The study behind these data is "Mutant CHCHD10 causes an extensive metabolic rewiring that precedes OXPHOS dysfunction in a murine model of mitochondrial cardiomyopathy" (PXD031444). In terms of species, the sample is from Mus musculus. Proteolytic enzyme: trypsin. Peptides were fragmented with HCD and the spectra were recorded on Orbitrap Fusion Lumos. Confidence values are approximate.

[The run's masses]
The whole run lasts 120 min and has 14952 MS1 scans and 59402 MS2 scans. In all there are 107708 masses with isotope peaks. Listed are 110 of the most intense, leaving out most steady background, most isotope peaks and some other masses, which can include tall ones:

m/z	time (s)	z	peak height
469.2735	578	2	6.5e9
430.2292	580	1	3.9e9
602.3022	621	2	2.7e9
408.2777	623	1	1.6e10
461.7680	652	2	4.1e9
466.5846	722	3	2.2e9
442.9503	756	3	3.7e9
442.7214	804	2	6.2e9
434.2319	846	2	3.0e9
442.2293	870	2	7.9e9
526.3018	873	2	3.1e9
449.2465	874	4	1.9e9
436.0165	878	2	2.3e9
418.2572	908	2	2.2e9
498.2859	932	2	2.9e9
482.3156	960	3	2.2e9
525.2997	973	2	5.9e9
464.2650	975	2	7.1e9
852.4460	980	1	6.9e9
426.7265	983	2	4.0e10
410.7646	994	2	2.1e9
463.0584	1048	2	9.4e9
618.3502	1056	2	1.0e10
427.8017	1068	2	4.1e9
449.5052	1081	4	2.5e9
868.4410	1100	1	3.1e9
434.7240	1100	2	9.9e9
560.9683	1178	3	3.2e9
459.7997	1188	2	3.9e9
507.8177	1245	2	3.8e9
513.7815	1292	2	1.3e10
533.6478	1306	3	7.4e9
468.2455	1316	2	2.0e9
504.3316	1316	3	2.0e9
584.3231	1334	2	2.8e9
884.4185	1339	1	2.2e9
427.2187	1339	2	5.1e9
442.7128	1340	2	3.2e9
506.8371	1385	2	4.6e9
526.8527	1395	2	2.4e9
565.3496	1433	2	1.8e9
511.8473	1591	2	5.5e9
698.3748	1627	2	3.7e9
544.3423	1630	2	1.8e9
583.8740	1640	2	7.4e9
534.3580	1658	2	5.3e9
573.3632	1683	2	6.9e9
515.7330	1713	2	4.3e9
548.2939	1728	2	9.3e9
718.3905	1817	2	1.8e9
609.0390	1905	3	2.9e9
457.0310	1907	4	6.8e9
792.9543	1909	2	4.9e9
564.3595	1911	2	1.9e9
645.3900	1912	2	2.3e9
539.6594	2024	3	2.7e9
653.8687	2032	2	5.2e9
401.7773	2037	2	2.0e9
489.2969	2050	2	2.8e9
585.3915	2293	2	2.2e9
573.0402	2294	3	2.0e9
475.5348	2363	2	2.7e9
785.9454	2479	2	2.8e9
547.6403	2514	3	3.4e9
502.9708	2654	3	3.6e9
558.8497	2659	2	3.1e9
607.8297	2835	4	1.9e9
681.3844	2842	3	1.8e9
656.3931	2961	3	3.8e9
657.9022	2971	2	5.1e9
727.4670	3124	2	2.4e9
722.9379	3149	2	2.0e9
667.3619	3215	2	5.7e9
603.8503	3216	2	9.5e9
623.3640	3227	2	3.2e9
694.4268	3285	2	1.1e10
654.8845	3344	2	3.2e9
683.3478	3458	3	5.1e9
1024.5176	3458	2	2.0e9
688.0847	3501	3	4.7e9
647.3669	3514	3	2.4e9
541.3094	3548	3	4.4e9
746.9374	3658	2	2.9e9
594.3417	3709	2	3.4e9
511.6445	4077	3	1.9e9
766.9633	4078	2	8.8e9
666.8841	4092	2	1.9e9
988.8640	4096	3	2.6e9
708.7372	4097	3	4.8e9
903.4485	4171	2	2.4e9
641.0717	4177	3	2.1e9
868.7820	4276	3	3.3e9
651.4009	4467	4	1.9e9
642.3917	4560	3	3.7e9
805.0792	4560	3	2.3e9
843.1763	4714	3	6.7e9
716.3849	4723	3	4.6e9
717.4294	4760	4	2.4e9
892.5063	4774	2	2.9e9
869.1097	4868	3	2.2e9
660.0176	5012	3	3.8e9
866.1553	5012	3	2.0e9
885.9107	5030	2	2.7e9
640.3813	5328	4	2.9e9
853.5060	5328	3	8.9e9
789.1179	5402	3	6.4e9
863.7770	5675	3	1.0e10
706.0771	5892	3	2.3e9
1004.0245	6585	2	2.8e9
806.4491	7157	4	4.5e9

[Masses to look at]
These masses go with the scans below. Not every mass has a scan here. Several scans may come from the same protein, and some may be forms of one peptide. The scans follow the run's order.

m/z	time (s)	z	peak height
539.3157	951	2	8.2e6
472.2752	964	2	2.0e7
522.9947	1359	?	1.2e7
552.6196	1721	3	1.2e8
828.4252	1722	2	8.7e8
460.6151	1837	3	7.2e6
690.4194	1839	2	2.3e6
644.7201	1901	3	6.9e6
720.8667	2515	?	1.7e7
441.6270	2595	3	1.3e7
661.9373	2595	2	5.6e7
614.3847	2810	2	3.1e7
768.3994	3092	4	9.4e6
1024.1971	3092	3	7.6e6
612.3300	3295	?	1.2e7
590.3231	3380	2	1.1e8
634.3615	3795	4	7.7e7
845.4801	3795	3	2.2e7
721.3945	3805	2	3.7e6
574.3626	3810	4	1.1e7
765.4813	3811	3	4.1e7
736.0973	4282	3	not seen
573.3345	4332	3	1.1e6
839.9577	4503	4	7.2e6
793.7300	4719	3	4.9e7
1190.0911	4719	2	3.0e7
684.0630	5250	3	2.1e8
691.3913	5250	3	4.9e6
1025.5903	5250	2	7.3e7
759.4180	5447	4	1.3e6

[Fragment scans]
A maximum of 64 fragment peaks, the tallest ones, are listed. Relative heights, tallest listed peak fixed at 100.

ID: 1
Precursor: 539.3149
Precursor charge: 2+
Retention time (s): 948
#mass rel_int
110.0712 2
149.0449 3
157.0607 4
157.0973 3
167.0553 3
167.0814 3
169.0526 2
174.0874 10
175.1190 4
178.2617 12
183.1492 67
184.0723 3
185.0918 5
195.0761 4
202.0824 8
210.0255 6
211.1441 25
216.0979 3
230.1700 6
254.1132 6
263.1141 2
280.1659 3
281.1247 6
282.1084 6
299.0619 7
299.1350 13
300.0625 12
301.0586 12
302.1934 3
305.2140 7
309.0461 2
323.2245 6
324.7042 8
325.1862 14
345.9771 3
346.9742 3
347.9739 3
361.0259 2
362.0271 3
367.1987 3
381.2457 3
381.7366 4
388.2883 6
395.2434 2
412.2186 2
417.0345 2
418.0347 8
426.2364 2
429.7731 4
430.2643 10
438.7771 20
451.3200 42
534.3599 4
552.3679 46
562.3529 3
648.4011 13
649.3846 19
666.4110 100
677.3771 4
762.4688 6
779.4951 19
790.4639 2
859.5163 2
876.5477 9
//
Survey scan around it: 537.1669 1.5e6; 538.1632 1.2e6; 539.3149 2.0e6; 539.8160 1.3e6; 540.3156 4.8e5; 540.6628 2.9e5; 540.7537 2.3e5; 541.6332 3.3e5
Ions assigned: 157.10: int. SP-CO, 167.08: int. SP-H2O, 174.09: a2, 183.15: int. PI-CO, 184.07: b2-H2O, 185.09: int. SP, 202.08: b2, 211.14: int. PI, 216.10: int. NT, 281.12: b3-H2O, 282.11: b3-NH3, 299.14: b3, 305.21: whole tag, 325.19: int. PIN, 381.25: y4-H2O++, 381.74: y4-NH3++, 412.22: b4, 426.24: int. PINT, 429.77: y5-H2O++, 430.26: y5-NH3++, 438.78: y5++, 451.32: y1, 534.36: y2-H2O, 552.37: y2, 648.40: y3-H2O, 649.38: y3-NH3, 666.41: y3, 762.47: y4-NH3, 779.50: y4, 859.52: y5-NH3, 876.55: y5
Best candidate: NSPINTK(+304.21) (98%)
Protein: Actin-related protein 2/3 complex subunit 5-like protein (Arpc5l, Q9D898)

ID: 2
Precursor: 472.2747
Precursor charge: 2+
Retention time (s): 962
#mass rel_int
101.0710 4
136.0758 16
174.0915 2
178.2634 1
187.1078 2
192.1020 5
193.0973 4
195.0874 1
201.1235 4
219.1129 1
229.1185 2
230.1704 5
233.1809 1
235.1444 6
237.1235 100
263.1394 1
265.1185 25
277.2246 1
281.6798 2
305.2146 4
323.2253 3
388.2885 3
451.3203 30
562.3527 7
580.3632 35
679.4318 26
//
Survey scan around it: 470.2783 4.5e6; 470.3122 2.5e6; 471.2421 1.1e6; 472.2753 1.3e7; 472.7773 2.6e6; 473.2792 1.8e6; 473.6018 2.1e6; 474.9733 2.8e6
Ions assigned: nothing assigned
Best candidate: no confident match

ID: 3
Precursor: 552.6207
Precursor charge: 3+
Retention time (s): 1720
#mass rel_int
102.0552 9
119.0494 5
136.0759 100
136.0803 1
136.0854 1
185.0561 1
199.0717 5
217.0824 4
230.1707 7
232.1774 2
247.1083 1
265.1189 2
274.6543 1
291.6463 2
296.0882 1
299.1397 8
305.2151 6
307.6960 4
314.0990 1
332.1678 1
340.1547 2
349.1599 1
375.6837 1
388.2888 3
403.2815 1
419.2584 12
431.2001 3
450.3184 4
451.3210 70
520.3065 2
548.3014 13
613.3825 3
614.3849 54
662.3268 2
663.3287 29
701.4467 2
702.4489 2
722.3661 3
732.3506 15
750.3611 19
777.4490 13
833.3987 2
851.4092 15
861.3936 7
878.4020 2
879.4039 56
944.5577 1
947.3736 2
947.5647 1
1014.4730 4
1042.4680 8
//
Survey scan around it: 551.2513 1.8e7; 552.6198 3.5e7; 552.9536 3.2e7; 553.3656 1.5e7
Ions assigned: 102.06: immonium E, 136.08: immonium Y, 199.07: int. SE-H2O, 217.08: int. SE, 305.22: whole tag, 307.70: y2++, 419.26: b1, 451.32: y1, 520.31: a2, 548.30: b2, 614.38: y2, 663.33: b3, 722.37: a4, 732.35: b4-H2O, 750.36: b4, 777.45: y3, 851.41: a5, 861.39: b5-H2O, 879.40: b5, 1014.47: a6, 1042.47: b6
Best candidate: (+304.21)-NEDSEYYK(+304.21) (99%)
Protein: Calsequestrin-2 (Casq2, O09161)

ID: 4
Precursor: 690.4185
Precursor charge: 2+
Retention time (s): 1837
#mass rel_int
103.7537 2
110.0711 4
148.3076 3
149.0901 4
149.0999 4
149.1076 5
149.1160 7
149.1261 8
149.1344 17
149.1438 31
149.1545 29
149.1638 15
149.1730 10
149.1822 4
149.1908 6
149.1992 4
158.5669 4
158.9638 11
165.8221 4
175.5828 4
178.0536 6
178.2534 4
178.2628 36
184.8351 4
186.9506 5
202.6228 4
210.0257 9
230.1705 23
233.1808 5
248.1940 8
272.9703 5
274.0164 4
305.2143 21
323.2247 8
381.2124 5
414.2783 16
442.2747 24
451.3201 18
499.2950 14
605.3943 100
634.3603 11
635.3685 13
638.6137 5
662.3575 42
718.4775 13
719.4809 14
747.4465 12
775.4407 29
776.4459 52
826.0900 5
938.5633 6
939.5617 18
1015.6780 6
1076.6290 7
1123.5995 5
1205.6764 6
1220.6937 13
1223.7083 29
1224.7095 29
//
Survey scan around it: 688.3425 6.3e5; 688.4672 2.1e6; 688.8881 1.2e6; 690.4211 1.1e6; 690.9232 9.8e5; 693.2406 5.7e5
Ions assigned: 110.07: immonium H, 305.21: whole tag, 414.28: a1, 442.27: b1, 451.32: y1, 499.30: b2, 605.39: y3, 634.36: a3, 662.36: b3, 718.48: y4, 747.45: a4, 775.44: b4, 938.56: y6
Best candidate: (+304.21)-HGYIPGK(+304.21) (95%)
Protein: Coronin-1C (Coro1c, Q9WUM4)

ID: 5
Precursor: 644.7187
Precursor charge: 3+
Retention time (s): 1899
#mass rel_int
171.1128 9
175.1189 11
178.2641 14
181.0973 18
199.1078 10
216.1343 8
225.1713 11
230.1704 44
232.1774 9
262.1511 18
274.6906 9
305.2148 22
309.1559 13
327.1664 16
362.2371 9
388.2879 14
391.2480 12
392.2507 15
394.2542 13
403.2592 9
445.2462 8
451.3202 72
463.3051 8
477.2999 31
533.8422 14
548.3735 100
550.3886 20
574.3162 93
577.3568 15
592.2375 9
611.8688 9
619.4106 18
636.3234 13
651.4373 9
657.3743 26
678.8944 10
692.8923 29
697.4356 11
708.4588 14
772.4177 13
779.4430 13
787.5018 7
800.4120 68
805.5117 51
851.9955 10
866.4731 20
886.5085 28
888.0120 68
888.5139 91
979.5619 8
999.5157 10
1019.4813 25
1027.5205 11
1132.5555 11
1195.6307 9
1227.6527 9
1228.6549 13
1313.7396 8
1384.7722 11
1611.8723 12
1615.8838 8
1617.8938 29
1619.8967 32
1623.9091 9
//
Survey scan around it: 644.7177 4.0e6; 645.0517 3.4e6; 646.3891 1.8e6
Ions assigned: 274.69: y2++, 305.21: whole tag, 451.32: y1, 477.30: b3++, 533.84: b4++, 548.37: y2, 577.36: b5++, 619.41: y3, 657.37: b6++, 692.89: b7++, 779.44: y4, 866.47: y5, 979.56: y6, 1195.63: y8, 1313.74: b6, 1384.77: b7
Best candidate: (+304.21)-K(+304.21)SELSC(+57.02)APK(+304.21) (99%)
Protein: Coronin-1C (Coro1c, Q9WUM4)

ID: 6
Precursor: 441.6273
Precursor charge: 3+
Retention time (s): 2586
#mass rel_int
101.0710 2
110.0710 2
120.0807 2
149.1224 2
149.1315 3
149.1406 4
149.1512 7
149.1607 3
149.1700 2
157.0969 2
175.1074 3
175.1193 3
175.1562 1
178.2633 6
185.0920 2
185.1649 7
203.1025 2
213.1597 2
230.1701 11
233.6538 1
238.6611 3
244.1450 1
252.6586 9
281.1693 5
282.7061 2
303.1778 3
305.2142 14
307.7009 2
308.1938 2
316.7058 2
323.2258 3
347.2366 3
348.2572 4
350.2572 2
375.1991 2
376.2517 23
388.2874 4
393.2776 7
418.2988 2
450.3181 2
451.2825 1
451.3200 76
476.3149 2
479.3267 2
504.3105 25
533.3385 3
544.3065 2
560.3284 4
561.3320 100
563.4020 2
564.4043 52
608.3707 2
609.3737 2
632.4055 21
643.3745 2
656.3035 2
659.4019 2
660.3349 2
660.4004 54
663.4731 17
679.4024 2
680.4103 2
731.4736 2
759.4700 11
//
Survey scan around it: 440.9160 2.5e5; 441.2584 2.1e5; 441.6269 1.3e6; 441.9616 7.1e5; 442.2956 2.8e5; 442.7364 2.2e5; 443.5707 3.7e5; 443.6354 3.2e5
Ions assigned: 101.07: immonium Q, 157.10: int. GV, 185.16: int. VL-CO, 213.16: int. VL, 282.71: y2++, 305.21: whole tag, 348.26: a1, 376.25: b1, 451.32: y1, 476.31: a2, 504.31: b2, 533.34: a3, 544.31: b3-NH3, 561.33: b3, 564.40: y2, 632.41: a4, 643.37: b4-NH3, 660.40: b4, 663.47: y3, 731.47: a5, 759.47: b5
Best candidate: (+304.21)-AQGVVLK(+304.21) (99%)
Protein: Actin-related protein 2/3 complex subunit 5-like protein (Arpc5l, Q9D898)

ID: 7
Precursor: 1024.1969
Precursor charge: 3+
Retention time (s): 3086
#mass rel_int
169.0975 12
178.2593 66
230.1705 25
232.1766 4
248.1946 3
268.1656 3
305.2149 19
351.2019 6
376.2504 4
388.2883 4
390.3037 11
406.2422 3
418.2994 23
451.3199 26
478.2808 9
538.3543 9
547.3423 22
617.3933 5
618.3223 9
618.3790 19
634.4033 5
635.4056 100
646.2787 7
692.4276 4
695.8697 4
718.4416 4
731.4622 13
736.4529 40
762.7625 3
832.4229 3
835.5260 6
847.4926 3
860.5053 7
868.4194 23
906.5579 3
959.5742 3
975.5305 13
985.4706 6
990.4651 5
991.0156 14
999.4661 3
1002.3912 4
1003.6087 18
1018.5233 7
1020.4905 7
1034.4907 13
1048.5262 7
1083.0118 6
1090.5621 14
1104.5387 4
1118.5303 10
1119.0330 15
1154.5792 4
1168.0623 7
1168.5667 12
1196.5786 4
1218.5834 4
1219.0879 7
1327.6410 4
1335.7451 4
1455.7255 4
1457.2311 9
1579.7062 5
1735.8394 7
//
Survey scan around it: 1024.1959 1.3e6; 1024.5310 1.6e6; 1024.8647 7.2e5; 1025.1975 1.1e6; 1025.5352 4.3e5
Ions assigned: 169.10: int. AP, 268.17: int. PAV, 305.21: whole tag, 390.30: a1, 418.30: b1, 451.32: y1, 538.35: y2, 547.34: b2, 617.39: y3-H2O, 618.38: b3, 635.41: y3, 718.44: y4-H2O, 731.46: b4, 736.45: y4, 832.42: y14-NH3++, 835.53: y5, 860.51: b5, 868.42: b13++, 906.56: y6, 975.53: b6, 991.02: y17++, 1003.61: y7, 1018.52: prec-NH3+++, 1034.49: b17++, 1048.53: y18++, 1083.01: b18++, 1090.56: b7, 1118.53: b19++, 1119.03: b19++ M+1, 1168.06: b20++, 1168.57: b20++ M+1, 1218.58: b21++, 1219.09: b21++ M+1, 1335.75: y11, 1735.84: b13
Best candidate: (+304.21)-LEAIEDDSGRETDSSSAPAVTPSK(+304.21) (99%)
Protein: Ubiquitin carboxyl-terminal hydrolase 14 (Usp14, Q9JMA1)

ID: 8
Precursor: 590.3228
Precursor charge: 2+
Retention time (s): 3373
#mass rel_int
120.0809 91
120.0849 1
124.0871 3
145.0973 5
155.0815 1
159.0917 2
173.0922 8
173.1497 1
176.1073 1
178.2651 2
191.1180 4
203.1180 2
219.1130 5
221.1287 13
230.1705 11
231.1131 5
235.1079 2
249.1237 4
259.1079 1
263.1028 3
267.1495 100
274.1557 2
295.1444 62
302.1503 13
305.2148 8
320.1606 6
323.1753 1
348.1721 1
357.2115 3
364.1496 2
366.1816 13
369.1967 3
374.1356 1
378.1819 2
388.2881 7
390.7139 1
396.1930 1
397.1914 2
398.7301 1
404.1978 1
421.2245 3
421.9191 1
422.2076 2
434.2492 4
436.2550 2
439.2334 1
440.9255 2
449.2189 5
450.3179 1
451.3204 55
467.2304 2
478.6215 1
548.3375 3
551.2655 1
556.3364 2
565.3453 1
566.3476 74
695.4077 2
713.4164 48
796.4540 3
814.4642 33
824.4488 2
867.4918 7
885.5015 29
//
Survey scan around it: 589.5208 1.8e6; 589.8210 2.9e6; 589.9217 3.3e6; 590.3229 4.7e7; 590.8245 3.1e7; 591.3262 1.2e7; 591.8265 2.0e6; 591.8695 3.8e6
Ions assigned: 120.08: immonium F, 145.10: int. AT-CO, 155.08: int. AT-H2O, 173.09: int. AT, 191.12: int. FA-CO, 219.11: int. FA, 221.13: int. TF-CO, 231.11: int. TF-H2O, 235.11: int. FD-CO, 249.12: int. TF, 263.10: int. FD, 267.15: a2, 295.14: b2, 302.15: int. FAT-H2O, 305.21: whole tag, 320.16: int. FAT, 348.17: b3-H2O, 364.15: int. TFD, 366.18: b3, 398.73: y4-H2O++, 434.25: y5-H2O++, 439.23: a4, 449.22: b4-H2O, 451.32: y1, 467.23: b4, 548.34: y2-H2O, 566.35: y2, 695.41: y3-H2O, 713.42: y3, 796.45: y4-H2O, 814.46: y4, 867.49: y5-H2O, 885.50: y5
Best candidate: FFATFDK(+304.21) (98%)
Protein: Calsequestrin-2 (Casq2, O09161)

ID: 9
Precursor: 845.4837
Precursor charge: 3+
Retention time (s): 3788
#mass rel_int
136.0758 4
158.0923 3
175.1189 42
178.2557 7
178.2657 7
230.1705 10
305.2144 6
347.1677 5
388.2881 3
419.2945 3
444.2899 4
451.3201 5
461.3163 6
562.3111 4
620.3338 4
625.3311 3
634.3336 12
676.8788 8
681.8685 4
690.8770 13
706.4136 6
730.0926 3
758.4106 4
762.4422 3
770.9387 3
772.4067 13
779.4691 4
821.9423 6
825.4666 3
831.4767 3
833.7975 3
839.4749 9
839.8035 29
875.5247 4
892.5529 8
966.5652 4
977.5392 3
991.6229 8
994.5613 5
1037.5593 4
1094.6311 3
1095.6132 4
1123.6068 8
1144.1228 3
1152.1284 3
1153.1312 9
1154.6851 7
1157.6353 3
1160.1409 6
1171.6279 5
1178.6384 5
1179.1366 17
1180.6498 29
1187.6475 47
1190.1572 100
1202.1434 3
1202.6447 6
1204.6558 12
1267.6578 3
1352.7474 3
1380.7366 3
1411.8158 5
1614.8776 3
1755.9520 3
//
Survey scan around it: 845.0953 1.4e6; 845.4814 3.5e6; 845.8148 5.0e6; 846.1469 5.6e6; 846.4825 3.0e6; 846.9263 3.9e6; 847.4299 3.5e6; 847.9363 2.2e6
Ions assigned: 136.08: immonium Y, 158.09: y1-NH3, 175.12: y1, 305.21: whole tag, 347.17: y3, 461.32: b1, 562.31: b7++, 625.33: b9-H2O++, 634.33: b9++, 681.87: b10-H2O++, 690.88: b10++, 706.41: y10++, 762.44: y4-NH3, 770.94: y11++, 772.41: b11++, 779.47: y4, 821.94: b12++, 839.47: prec-H2O+++, 839.80: prec-NH3+++, 875.52: y5-NH3, 892.55: y5, 966.57: a6, 977.54: b6-NH3, 991.62: y6, 994.56: b6, 1037.56: y16++, 1094.63: b14++, 1095.61: a7, 1123.61: b7, 1154.69: y7, 1267.66: b9, 1352.75: a10, 1380.74: b10, 1411.82: y10, 1755.95: b13
Best candidate: (+304.21)-RLGFSEEGSLYVLK(+304.21)GDR (99%)
Protein: Calsequestrin-2 (Casq2, O09161)

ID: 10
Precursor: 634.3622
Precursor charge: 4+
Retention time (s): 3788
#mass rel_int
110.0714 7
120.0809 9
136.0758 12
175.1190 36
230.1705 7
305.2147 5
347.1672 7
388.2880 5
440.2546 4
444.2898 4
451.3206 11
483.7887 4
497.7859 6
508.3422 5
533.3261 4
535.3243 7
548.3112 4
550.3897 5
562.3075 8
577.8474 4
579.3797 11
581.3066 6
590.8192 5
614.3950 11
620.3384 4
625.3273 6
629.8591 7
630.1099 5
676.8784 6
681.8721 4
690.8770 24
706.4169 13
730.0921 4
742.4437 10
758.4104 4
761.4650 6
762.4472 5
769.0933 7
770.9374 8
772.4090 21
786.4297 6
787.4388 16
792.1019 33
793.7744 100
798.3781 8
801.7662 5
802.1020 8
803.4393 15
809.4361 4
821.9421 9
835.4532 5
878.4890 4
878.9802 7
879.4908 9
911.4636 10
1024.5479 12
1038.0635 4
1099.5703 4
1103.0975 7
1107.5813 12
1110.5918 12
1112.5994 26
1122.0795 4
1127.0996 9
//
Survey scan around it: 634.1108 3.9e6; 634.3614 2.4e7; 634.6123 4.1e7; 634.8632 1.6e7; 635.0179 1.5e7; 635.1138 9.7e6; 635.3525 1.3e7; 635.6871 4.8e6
The same neutral mass as scan 9, at another charge and at about the same time. The peaks in common include that scan's b7++, b10++, b11++, b12++, y1, y3, y10++ and y11++.
Ions assigned: 120.08: immonium F, 136.08: immonium Y, 175.12: y1, 305.21: whole tag, 347.17: y3, 497.79: b6++, 562.31: b7++, 577.85: y7++, 590.82: b8++, 614.40: b3-NH3, 625.33: b9-H2O++, 629.86: prec-H2O++++, 630.11: prec-NH3++++, 681.87: b10-H2O++, 690.88: b10++, 706.42: y10++, 730.09: b14+++, 761.47: b4-NH3, 762.45: y4-NH3, 770.94: y11++, 772.41: b11++, 787.44: b16+++, 821.94: b12++, 835.45: y12++, 878.49: b13++, 878.98: y13++
Best candidate: (+304.21)-RLGFSEEGSLYVLK(+304.21)GDR (99%)
Protein: Calsequestrin-2 (Casq2, O09161)

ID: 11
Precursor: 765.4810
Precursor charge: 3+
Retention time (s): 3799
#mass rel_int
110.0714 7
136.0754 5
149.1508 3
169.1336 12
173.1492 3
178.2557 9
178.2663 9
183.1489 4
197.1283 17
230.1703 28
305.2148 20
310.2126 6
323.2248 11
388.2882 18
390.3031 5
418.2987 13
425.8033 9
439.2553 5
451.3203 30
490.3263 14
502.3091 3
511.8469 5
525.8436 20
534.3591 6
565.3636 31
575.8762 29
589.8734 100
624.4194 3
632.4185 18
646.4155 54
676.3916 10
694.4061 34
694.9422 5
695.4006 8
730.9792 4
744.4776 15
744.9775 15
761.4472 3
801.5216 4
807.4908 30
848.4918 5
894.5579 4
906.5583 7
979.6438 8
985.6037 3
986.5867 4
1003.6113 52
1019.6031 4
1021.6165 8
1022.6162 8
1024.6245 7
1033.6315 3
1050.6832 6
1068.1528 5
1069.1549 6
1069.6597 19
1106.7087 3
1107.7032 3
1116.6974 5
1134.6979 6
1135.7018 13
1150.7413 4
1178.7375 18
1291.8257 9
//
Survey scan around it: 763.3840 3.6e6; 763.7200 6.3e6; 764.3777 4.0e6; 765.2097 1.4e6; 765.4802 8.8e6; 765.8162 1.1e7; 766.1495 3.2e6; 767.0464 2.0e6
Ions assigned: 169.13: int. PV-CO, 197.13: int. PV, 305.21: whole tag, 310.21: int. LPV, 390.30: a1, 418.30: b1, 425.80: b2++, 439.26: int. PVIE, 451.32: y1, 490.33: b3++, 502.31: y6++, 525.84: b4++, 565.36: y2, 589.87: b5++, 646.42: b6++, 676.39: y3-H2O, 694.41: y3, 694.94: b7++, 744.48: b8++, 744.98: b8++ M+1, 761.45: int. K(+304.21)EAQ, 807.49: y4, 906.56: y5, 979.64: b3, 985.60: y6-H2O, 986.59: y6-NH3, 1003.61: y6, 1050.68: b4, 1116.70: y7, 1150.74: a5, 1178.74: b5, 1291.83: b6
Best candidate: (+304.21)-LK(+304.21)EAQLPVIENK(+304.21) (99%)
Protein: Plasminogen (Plg, P20918)

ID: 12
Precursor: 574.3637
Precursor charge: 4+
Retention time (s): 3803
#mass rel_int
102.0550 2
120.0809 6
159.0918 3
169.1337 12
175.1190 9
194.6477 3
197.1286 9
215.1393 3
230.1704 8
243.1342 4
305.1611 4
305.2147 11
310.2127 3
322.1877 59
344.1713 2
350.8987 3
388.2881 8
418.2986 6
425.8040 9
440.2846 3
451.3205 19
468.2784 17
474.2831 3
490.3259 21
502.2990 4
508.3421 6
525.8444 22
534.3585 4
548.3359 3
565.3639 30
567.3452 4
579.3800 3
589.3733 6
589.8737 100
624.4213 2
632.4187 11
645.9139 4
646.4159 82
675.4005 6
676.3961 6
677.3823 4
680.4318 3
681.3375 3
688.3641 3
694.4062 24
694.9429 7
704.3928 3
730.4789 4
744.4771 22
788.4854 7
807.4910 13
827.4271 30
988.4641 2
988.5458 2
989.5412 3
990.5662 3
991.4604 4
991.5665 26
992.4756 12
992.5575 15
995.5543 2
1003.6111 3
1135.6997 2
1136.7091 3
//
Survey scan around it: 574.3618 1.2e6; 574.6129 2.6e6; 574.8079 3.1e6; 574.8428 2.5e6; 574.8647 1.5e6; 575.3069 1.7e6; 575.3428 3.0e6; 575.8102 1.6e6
Same neutral mass as scan 11, in a different charge state and at about the same time. Recurring here: that scan's b6++, b7++, b8++, y1, y2, y3, y4 and y6.
Ions assigned: 102.06: immonium E, 169.13: int. PV-CO, 197.13: int. PV, 215.14: int. IE-CO, 243.13: int. IE, 305.21: whole tag, 310.21: int. LPV, 418.30: b1, 425.80: b2++, 451.32: y1, 490.33: b3++, 525.84: b4++, 548.34: y2-NH3, 565.36: y2, 589.87: b5++, 646.42: b6++, 676.40: y3-H2O, 677.38: y3-NH3, 694.41: y3, 694.94: b7++, 744.48: b8++, 807.49: y4, 1003.61: y6
Best candidate: (+304.21)-LK(+304.21)EAQLPVIENK(+304.21) (99%)
Protein: Plasminogen (Plg, P20918)

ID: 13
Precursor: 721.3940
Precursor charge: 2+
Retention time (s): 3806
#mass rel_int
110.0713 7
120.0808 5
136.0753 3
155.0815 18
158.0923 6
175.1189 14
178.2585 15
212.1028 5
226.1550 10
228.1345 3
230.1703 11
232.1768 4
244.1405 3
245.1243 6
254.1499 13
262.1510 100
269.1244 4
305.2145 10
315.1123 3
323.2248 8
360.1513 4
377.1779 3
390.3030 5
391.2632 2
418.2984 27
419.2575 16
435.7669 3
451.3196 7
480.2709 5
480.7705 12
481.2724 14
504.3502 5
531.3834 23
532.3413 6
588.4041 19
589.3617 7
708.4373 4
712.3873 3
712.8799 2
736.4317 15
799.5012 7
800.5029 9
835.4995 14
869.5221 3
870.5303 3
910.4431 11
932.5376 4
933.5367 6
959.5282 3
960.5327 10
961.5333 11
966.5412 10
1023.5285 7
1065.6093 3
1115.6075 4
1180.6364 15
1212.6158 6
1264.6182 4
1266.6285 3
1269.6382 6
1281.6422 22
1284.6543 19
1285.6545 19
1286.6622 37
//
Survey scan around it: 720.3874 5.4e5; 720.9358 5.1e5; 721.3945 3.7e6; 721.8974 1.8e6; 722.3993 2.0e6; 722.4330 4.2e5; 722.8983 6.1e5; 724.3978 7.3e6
Ions assigned: 120.08: immonium F, 158.09: y1-NH3, 175.12: y1, 244.14: y2-H2O, 245.12: y2-NH3, 262.15: y2, 305.21: whole tag, 360.15: y3-NH3, 377.18: y3, 391.26: a1, 419.26: b1, 504.35: a2, 532.34: b2, 589.36: b3, 708.44: a4, 712.39: prec-H2O++, 712.88: prec-NH3++, 736.43: b4, 835.50: b5, 910.44: y8, 966.54: b6, 1023.53: y9, 1065.61: b7, 1180.64: b8
Best candidate: (+304.21)-NIGFVMVDSR (99%)
Protein: Calsequestrin-2 (Casq2, O09161)

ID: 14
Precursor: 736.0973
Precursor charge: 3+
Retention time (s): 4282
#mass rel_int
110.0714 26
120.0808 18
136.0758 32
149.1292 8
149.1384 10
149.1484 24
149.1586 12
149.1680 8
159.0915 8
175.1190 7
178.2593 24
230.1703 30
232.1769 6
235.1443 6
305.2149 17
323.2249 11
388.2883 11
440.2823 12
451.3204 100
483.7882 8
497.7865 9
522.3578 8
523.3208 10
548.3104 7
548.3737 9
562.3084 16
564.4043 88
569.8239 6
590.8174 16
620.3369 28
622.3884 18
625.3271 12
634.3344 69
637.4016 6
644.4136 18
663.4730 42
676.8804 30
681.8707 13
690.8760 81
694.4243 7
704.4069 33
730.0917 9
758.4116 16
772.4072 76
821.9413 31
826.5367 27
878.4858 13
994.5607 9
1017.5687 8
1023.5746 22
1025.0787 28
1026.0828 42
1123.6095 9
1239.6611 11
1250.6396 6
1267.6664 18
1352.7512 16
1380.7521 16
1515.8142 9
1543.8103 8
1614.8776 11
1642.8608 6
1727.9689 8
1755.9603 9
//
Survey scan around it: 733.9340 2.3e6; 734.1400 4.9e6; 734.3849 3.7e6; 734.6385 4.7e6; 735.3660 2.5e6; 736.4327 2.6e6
Compared with scan 10, the neutral mass is about 328.15 Da lighter. Recurring here: that scan's b6++, b7++, b8++, b10++, b11++, b12++ and b13++.
Ions assigned: 120.08: immonium F, 136.08: immonium Y, 305.21: whole tag, 451.32: y1, 497.79: b6++, 562.31: b7++, 564.40: y2, 590.82: b8++, 625.33: b9-H2O++, 634.33: b9++, 663.47: y3, 681.87: b10-H2O++, 690.88: b10++, 730.09: prec-H2O+++, 772.41: b11++, 821.94: b12++, 826.54: y4, 878.49: b13++, 994.56: b6, 1123.61: b7, 1239.66: a9, 1250.64: b9-NH3, 1267.67: b9, 1352.75: a10, 1380.75: b10, 1515.81: a11, 1543.81: b11, 1614.88: y12-H2O, 1727.97: y13-H2O, 1755.96: b13
Best candidate: (+304.21)-RLGFSEEGSLYVLK(+304.21) (99%)
Protein: Calsequestrin-2 (Casq2, O09161)

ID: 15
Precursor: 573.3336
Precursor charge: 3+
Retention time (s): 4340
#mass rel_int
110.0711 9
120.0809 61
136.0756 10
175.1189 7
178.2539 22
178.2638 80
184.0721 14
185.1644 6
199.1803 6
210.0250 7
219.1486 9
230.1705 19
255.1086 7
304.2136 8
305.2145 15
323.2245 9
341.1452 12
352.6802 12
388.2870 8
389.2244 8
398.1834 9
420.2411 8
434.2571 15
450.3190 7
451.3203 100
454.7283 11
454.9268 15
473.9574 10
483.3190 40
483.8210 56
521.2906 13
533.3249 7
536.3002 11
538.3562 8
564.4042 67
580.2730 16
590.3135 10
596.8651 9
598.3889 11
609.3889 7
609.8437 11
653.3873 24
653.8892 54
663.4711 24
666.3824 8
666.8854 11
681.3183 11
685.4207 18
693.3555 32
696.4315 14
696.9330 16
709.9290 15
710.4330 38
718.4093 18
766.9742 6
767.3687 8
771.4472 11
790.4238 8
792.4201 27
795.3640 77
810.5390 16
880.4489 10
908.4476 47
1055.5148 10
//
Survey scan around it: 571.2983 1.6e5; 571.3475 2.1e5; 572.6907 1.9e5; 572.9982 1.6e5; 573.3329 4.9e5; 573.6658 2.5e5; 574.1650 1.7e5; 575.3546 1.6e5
Ions assigned: 120.08: immonium F, 305.21: whole tag, 434.26: b1, 451.32: y1, 521.29: b2, 564.40: y2, 663.47: y3, 681.32: b3, 767.37: a4, 795.36: b4, 810.54: y4, 880.45: a5, 908.45: b5, 1055.51: b6
Best candidate: (+304.21)-ESC(+57.02)NLFVLK(+304.21) (99%)
Protein: 72 kDa type IV collagenase (Mmp2, P33434)

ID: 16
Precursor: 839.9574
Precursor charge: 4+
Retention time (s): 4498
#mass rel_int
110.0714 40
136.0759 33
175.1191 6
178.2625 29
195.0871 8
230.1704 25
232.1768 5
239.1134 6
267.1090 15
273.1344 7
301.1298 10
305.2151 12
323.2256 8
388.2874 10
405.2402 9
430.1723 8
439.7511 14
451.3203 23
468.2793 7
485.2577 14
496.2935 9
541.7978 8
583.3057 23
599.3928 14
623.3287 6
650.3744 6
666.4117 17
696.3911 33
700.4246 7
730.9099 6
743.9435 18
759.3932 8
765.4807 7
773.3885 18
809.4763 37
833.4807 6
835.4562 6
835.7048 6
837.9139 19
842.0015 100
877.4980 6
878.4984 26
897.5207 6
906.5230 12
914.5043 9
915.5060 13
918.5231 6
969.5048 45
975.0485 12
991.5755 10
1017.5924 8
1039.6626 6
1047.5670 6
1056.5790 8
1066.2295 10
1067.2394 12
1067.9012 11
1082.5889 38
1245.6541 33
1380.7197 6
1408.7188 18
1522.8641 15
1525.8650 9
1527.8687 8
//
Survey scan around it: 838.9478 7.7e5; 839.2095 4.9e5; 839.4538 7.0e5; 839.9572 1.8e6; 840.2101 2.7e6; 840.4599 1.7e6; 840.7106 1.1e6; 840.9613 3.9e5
Ions assigned: 110.07: immonium H, 136.08: immonium Y, 239.11: int. HE-CO, 267.11: int. HE, 273.13: int. YH-CO, 301.13: int. YH, 305.22: whole tag, 430.17: int. YHE, 451.32: y1, 468.28: b1, 496.29: y8+++, 583.31: b2, 599.39: y5++, 650.37: y12+++, 666.41: y3, 696.39: b3, 700.42: y7++, 743.94: y8++, 765.48: y4, 773.39: b9++, 809.48: b4, 833.48: y10-NH3++, 835.46: prec-H2O++++, 835.70: prec-NH3++++, 837.91: b10++, 842.00: y10++, 897.52: y11-H2O++, 906.52: y11++, 918.52: int. PVSSDK(+304.21), 969.50: b5, 975.05: y12++, 1056.58: y13++, 1082.59: b6, 1245.65: b7, 1380.72: b18-H2O++, 1408.72: b8
Best candidate: (+304.21)-YDLLC(+57.02)LYYHEPVSSDK(+304.21)VSQK(+304.21) (99%)
Protein: Calsequestrin-2 (Casq2, O09161)

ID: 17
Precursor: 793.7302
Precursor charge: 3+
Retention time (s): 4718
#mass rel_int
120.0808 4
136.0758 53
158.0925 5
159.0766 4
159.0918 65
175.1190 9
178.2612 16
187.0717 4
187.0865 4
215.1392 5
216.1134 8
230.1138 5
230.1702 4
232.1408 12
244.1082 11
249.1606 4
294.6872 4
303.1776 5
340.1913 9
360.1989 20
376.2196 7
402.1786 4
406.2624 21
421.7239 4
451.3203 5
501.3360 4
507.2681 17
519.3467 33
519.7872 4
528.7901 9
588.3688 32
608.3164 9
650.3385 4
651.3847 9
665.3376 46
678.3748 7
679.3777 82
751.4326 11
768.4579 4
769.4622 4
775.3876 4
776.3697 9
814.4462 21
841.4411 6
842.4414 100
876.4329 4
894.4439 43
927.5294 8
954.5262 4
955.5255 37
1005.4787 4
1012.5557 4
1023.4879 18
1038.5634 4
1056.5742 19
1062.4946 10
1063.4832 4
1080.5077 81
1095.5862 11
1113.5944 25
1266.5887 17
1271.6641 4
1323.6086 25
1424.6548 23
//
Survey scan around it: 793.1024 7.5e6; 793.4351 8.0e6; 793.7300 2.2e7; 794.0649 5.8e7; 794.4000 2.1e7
Ions assigned: 120.08: immonium F, 136.08: immonium Y, 158.09: y1-NH3, 159.08: int. TG, 159.09: immonium W, 175.12: y1, 187.07: int. GE, 215.14: int. IT, 216.11: int. GW-CO, 230.11: int. TQ, 232.14: y2, 244.11: int. GW, 303.18: y3, 360.20: y4, 402.18: int. TGWG, 406.26: b1, 501.34: b2-H2O, 507.27: y5, 519.35: b2, 608.32: y6, 651.38: a3, 665.34: y7, 679.38: b3, 775.39: y8-H2O, 776.37: y8-NH3, 814.45: a4, 842.44: b4, 876.43: y9-H2O, 894.44: y9, 927.53: a5, 955.53: b5, 1005.48: y10-H2O, 1023.49: y10, 1038.56: b6-H2O, 1056.57: b6, 1062.49: y11-H2O, 1063.48: y11-NH3, 1080.51: y11, 1095.59: b7-H2O, 1113.59: b7, 1266.59: y12, 1323.61: y13, 1424.65: y14
Best candidate: (+304.21)-TIC(+57.02)YITGWGETQGTFGAGR (99%)
Protein: Plasminogen (Plg, P20918)

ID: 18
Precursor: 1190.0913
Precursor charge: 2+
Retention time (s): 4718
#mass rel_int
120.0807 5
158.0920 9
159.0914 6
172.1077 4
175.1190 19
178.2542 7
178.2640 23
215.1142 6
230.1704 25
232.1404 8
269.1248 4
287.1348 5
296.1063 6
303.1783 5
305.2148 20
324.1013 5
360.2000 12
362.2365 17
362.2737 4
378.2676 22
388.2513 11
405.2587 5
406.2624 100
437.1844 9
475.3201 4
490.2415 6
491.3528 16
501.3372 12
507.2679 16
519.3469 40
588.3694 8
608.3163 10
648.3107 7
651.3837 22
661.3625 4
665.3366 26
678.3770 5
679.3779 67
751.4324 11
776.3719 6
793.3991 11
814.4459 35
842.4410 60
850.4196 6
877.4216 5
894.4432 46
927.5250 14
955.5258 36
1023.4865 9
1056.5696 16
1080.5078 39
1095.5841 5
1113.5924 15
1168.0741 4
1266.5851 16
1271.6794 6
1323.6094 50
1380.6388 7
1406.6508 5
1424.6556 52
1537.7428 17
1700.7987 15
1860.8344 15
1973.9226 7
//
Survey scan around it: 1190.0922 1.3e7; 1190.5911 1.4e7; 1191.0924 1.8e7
The same neutral mass as scan 17, in a different charge state and at about the same time. Recurring here: that scan's y6, y7, y9, y10, y11, y12, y13 and y14.
Ions assigned: 120.08: immonium F, 158.09: y1-NH3, 159.09: immonium W, 175.12: y1, 215.11: y2-NH3, 232.14: y2, 269.12: int. TQG-H2O, 287.13: int. TQG, 296.11: int. C(+57.02)Y-CO, 303.18: y3, 305.21: whole tag, 324.10: int. C(+57.02)Y, 360.20: y4, 378.27: a1, 406.26: b1, 437.18: int. IC(+57.02)Y, 490.24: y5-NH3, 491.35: a2, 501.34: b2-H2O, 507.27: y5, 519.35: b2, 608.32: y6, 648.31: y7-NH3, 651.38: a3, 661.36: b3-H2O, 665.34: y7, 679.38: b3, 776.37: y8-NH3, 793.40: y8, 814.45: a4, 842.44: b4, 877.42: y9-NH3, 894.44: y9, 927.53: a5, 955.53: b5, 1023.49: y10, 1056.57: b6, 1080.51: y11, 1095.58: b7-H2O, 1113.59: b7, 1266.59: y12, 1323.61: y13, 1406.65: y14-H2O, 1424.66: y14, 1537.74: y15, 1700.80: y16, 1860.83: y17, 1973.92: y18
Best candidate: (+304.21)-TIC(+57.02)YITGWGETQGTFGAGR (99%)
Protein: Plasminogen (Plg, P20918)

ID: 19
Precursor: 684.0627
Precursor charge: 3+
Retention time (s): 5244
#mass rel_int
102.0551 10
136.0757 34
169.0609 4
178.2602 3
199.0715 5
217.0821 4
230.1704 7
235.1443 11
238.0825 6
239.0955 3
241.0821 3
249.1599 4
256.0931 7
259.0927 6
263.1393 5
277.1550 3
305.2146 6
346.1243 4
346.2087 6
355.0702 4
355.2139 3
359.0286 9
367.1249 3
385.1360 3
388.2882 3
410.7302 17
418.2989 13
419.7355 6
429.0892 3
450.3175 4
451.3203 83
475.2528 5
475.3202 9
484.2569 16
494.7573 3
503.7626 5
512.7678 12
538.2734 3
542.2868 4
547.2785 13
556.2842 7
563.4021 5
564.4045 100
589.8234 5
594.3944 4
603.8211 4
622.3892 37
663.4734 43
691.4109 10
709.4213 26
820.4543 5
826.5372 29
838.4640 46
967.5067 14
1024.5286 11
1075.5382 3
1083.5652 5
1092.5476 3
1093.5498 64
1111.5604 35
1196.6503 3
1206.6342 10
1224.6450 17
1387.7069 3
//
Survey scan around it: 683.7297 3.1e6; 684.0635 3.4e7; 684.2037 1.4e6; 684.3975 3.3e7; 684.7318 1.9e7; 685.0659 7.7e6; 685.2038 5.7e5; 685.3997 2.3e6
Compared with scan 14, the neutral mass is about 156.10 Da lighter. Recurring here: scan 14's y1, y2, y3 and y4. Shifted by that mass: that scan's b6 to 838.46 (b5 here), b7 to 967.51 (b6 here), b9 to 1111.56 (b8 here), b10 to 1224.65 (b9 here), b11 to 1387.71 (b10 here).
Ions assigned: 102.06: immonium E, 136.08: immonium Y, 199.07: int. SE-H2O, 217.08: int. SE, 235.14: int. YV-CO, 241.08: int. EE-H2O, 249.16: int. LY-CO, 259.09: int. EE, 263.14: int. YV, 277.16: int. LY, 305.21: whole tag, 346.12: int. SEE, 418.30: b1, 451.32: y1, 475.32: b2, 564.40: y2, 594.39: a3, 622.39: b3, 663.47: y3, 691.41: b4-H2O, 709.42: b4, 820.45: b5-H2O, 826.54: y4, 838.46: b5, 967.51: b6, 1024.53: b7, 1083.57: a8, 1093.55: b8-H2O, 1111.56: b8, 1196.65: a9, 1206.63: b9-H2O, 1224.65: b9, 1387.71: b10
Best candidate: (+304.21)-LGFSEEGSLYVLK(+304.21) (99%)
Protein: Calsequestrin-2 (Casq2, O09161)

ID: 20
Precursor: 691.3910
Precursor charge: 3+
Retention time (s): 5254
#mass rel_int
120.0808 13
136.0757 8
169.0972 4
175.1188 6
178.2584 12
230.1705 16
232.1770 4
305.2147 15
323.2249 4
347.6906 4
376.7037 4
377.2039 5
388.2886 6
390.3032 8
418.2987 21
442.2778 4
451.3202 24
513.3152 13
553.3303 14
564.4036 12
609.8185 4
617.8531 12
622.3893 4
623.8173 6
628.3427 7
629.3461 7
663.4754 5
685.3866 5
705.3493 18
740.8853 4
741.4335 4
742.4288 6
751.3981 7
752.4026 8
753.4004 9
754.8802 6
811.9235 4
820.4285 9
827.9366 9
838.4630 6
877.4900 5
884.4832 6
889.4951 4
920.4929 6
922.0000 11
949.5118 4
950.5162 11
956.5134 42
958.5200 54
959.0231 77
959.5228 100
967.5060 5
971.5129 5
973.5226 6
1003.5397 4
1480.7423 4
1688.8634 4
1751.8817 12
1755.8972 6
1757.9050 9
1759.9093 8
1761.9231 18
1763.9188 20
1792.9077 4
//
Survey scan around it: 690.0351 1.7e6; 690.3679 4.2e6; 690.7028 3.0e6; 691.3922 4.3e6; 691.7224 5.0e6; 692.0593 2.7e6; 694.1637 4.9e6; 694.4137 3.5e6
Ions assigned: nothing assigned
Best candidate: no reliable match

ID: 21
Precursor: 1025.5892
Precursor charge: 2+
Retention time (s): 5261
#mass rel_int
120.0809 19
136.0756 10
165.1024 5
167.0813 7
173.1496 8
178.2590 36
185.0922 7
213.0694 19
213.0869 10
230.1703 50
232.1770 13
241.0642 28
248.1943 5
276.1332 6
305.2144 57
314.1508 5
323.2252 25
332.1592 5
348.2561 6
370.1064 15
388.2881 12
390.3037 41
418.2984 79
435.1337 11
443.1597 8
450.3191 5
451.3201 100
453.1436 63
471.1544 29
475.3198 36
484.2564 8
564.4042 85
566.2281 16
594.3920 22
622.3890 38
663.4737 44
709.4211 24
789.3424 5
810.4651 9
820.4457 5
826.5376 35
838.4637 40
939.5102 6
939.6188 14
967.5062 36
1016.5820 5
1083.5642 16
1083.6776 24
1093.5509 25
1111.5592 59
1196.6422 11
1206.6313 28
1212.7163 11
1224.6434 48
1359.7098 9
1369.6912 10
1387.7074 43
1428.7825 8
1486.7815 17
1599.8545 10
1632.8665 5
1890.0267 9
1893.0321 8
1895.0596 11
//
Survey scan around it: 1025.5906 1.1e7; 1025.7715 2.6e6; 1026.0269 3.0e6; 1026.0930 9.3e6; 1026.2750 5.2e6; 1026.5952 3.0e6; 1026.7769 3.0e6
The same neutral mass as scan 19, at another charge and at about the same time. Shared peaks include that scan's b6, b8, b9, b10, y1, y2, y3 and y4.
Ions assigned: 120.08: immonium F, 136.08: immonium Y, 305.21: whole tag, 390.30: a1, 418.30: b1, 451.32: y1, 475.32: b2, 564.40: y2, 594.39: a3, 622.39: b3, 663.47: y3, 709.42: b4, 810.47: a5, 820.45: b5-H2O, 826.54: y4, 838.46: b5, 939.51: a6, 939.62: y5, 967.51: b6, 1016.58: prec-H2O++, 1083.56: a8, 1083.68: y7, 1093.55: b8-H2O, 1111.56: b8, 1196.64: a9, 1206.63: b9-H2O, 1212.72: y8, 1224.64: b9, 1359.71: a10, 1369.69: b10-H2O, 1387.71: b10, 1428.78: y10, 1486.78: b11, 1599.85: b12, 1632.87: y12
Best candidate: (+304.21)-LGFSEEGSLYVLK(+304.21) (99%)
Protein: Calsequestrin-2 (Casq2, O09161)

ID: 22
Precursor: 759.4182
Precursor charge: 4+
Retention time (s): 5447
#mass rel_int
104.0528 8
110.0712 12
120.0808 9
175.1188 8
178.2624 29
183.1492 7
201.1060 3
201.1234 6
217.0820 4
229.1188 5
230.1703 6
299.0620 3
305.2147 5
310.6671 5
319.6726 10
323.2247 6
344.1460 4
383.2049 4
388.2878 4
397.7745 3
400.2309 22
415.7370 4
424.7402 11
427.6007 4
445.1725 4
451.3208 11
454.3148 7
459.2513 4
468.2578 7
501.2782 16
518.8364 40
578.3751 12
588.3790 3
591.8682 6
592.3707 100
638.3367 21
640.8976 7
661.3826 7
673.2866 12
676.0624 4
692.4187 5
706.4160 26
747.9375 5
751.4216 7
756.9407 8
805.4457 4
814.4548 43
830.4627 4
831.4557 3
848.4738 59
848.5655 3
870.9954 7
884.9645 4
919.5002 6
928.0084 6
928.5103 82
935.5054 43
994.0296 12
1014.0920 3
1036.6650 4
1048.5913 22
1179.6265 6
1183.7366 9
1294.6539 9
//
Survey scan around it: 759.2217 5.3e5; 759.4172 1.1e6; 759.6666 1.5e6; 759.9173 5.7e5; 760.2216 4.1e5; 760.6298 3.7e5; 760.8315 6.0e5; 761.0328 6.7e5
Ions assigned: 104.05: immonium M, 110.07: immonium H, 120.08: immonium F, 175.12: y1, 201.12: int. LS, 217.08: int. TD, 229.12: int. DL, 305.21: whole tag, 310.67: y5-H2O++, 319.67: y5++, 344.15: int. DLD, 383.20: y3-NH3, 397.77: b2++, 400.23: y3, 415.74: y7-H2O++, 424.74: y7++, 445.17: int. PMTD, 454.31: b3++, 459.25: y8-H2O++, 468.26: y8++, 501.28: y4, 518.84: b4++, 592.37: b5++, 638.34: y5, 640.90: b6++, 673.29: int. PMTDLD, 706.42: b7++, 747.94: b8-H2O++, 751.42: y6, 756.94: b8++, 805.45: b9-H2O++, 814.45: b9++, 830.46: y7-H2O, 848.47: y7, 871.00: b10++, 919.50: b11-H2O++, 928.51: b11++, 935.51: y8, 994.03: b12++, 1036.67: b4, 1048.59: y9, 1179.63: y10, 1183.74: b5, 1294.65: y11
Best candidate: (+304.21)-K(+304.21)GLEFPMTDLDMLSPIHTPQR (99%)
Protein: Target of Myb1 membrane trafficking protein (Tom1, O88746)

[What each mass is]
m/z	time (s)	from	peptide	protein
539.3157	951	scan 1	NSPINTK(+304.21)	Arpc5l
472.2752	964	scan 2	unknown	-
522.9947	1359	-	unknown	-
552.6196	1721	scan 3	(+304.21)-NEDSEYYK(+304.21)	Casq2
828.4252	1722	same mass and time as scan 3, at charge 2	(+304.21)-NEDSEYYK(+304.21)	Casq2
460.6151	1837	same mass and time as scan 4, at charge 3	(+304.21)-HGYIPGK(+304.21)	Coro1c
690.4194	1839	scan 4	(+304.21)-HGYIPGK(+304.21)	Coro1c
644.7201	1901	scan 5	(+304.21)-K(+304.21)SELSC(+57.02)APK(+304.21)	Coro1c
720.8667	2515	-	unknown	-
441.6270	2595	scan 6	(+304.21)-AQGVVLK(+304.21)	Arpc5l
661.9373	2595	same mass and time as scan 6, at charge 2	(+304.21)-AQGVVLK(+304.21)	Arpc5l
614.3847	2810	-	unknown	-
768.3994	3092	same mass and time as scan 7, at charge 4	(+304.21)-LEAIEDDSGRETDSSSAPAVTPSK(+304.21)	Usp14
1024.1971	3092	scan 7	(+304.21)-LEAIEDDSGRETDSSSAPAVTPSK(+304.21)	Usp14
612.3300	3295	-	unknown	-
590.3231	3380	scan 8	FFATFDK(+304.21)	Casq2
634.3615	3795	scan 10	(+304.21)-RLGFSEEGSLYVLK(+304.21)GDR	Casq2
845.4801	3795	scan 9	(+304.21)-RLGFSEEGSLYVLK(+304.21)GDR	Casq2
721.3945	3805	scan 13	(+304.21)-NIGFVMVDSR	Casq2
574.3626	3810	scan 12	(+304.21)-LK(+304.21)EAQLPVIENK(+304.21)	Plg
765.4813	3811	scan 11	(+304.21)-LK(+304.21)EAQLPVIENK(+304.21)	Plg
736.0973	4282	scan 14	(+304.21)-RLGFSEEGSLYVLK(+304.21)	Casq2
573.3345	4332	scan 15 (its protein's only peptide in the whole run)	(+304.21)-ESC(+57.02)NLFVLK(+304.21)	Mmp2 (rests on one peptide)
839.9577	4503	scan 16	(+304.21)-YDLLC(+57.02)LYYHEPVSSDK(+304.21)VSQK(+304.21)	Casq2
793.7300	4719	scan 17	(+304.21)-TIC(+57.02)YITGWGETQGTFGAGR	Plg
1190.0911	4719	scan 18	(+304.21)-TIC(+57.02)YITGWGETQGTFGAGR	Plg
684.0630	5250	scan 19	(+304.21)-LGFSEEGSLYVLK(+304.21)	Casq2
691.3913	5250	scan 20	unknown	-
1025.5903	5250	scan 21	(+304.21)-LGFSEEGSLYVLK(+304.21)	Casq2
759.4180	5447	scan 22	(+304.21)-K(+304.21)GLEFPMTDLDMLSPIHTPQR	Tom1

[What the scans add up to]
- Scans 1 and 6: 2 peptides of Actin-related protein 2/3 complex subunit 5-like protein (Arpc5l, Q9D898). These scans cover residues 63-69 and 77-83 of its 153 residues.
- Scans 3, 8, 9, 10, 13, 14, 16, 19 and 21: 7 peptides of Calsequestrin-2 (Casq2, O09161). These scans cover residues 49-68, 88-97, 105-121, 173-180 and 195-201 of its 415 residues.
- Scans 4 and 5: 2 peptides of Coronin-1C (Coro1c, Q9WUM4). These scans cover residues 392-398 and 419-427 of its 474 residues.
- Scans 11, 12, 17 and 18: 2 peptides of Plasminogen (Plg, P20918). These scans cover residues 699-729 of its 812 residues.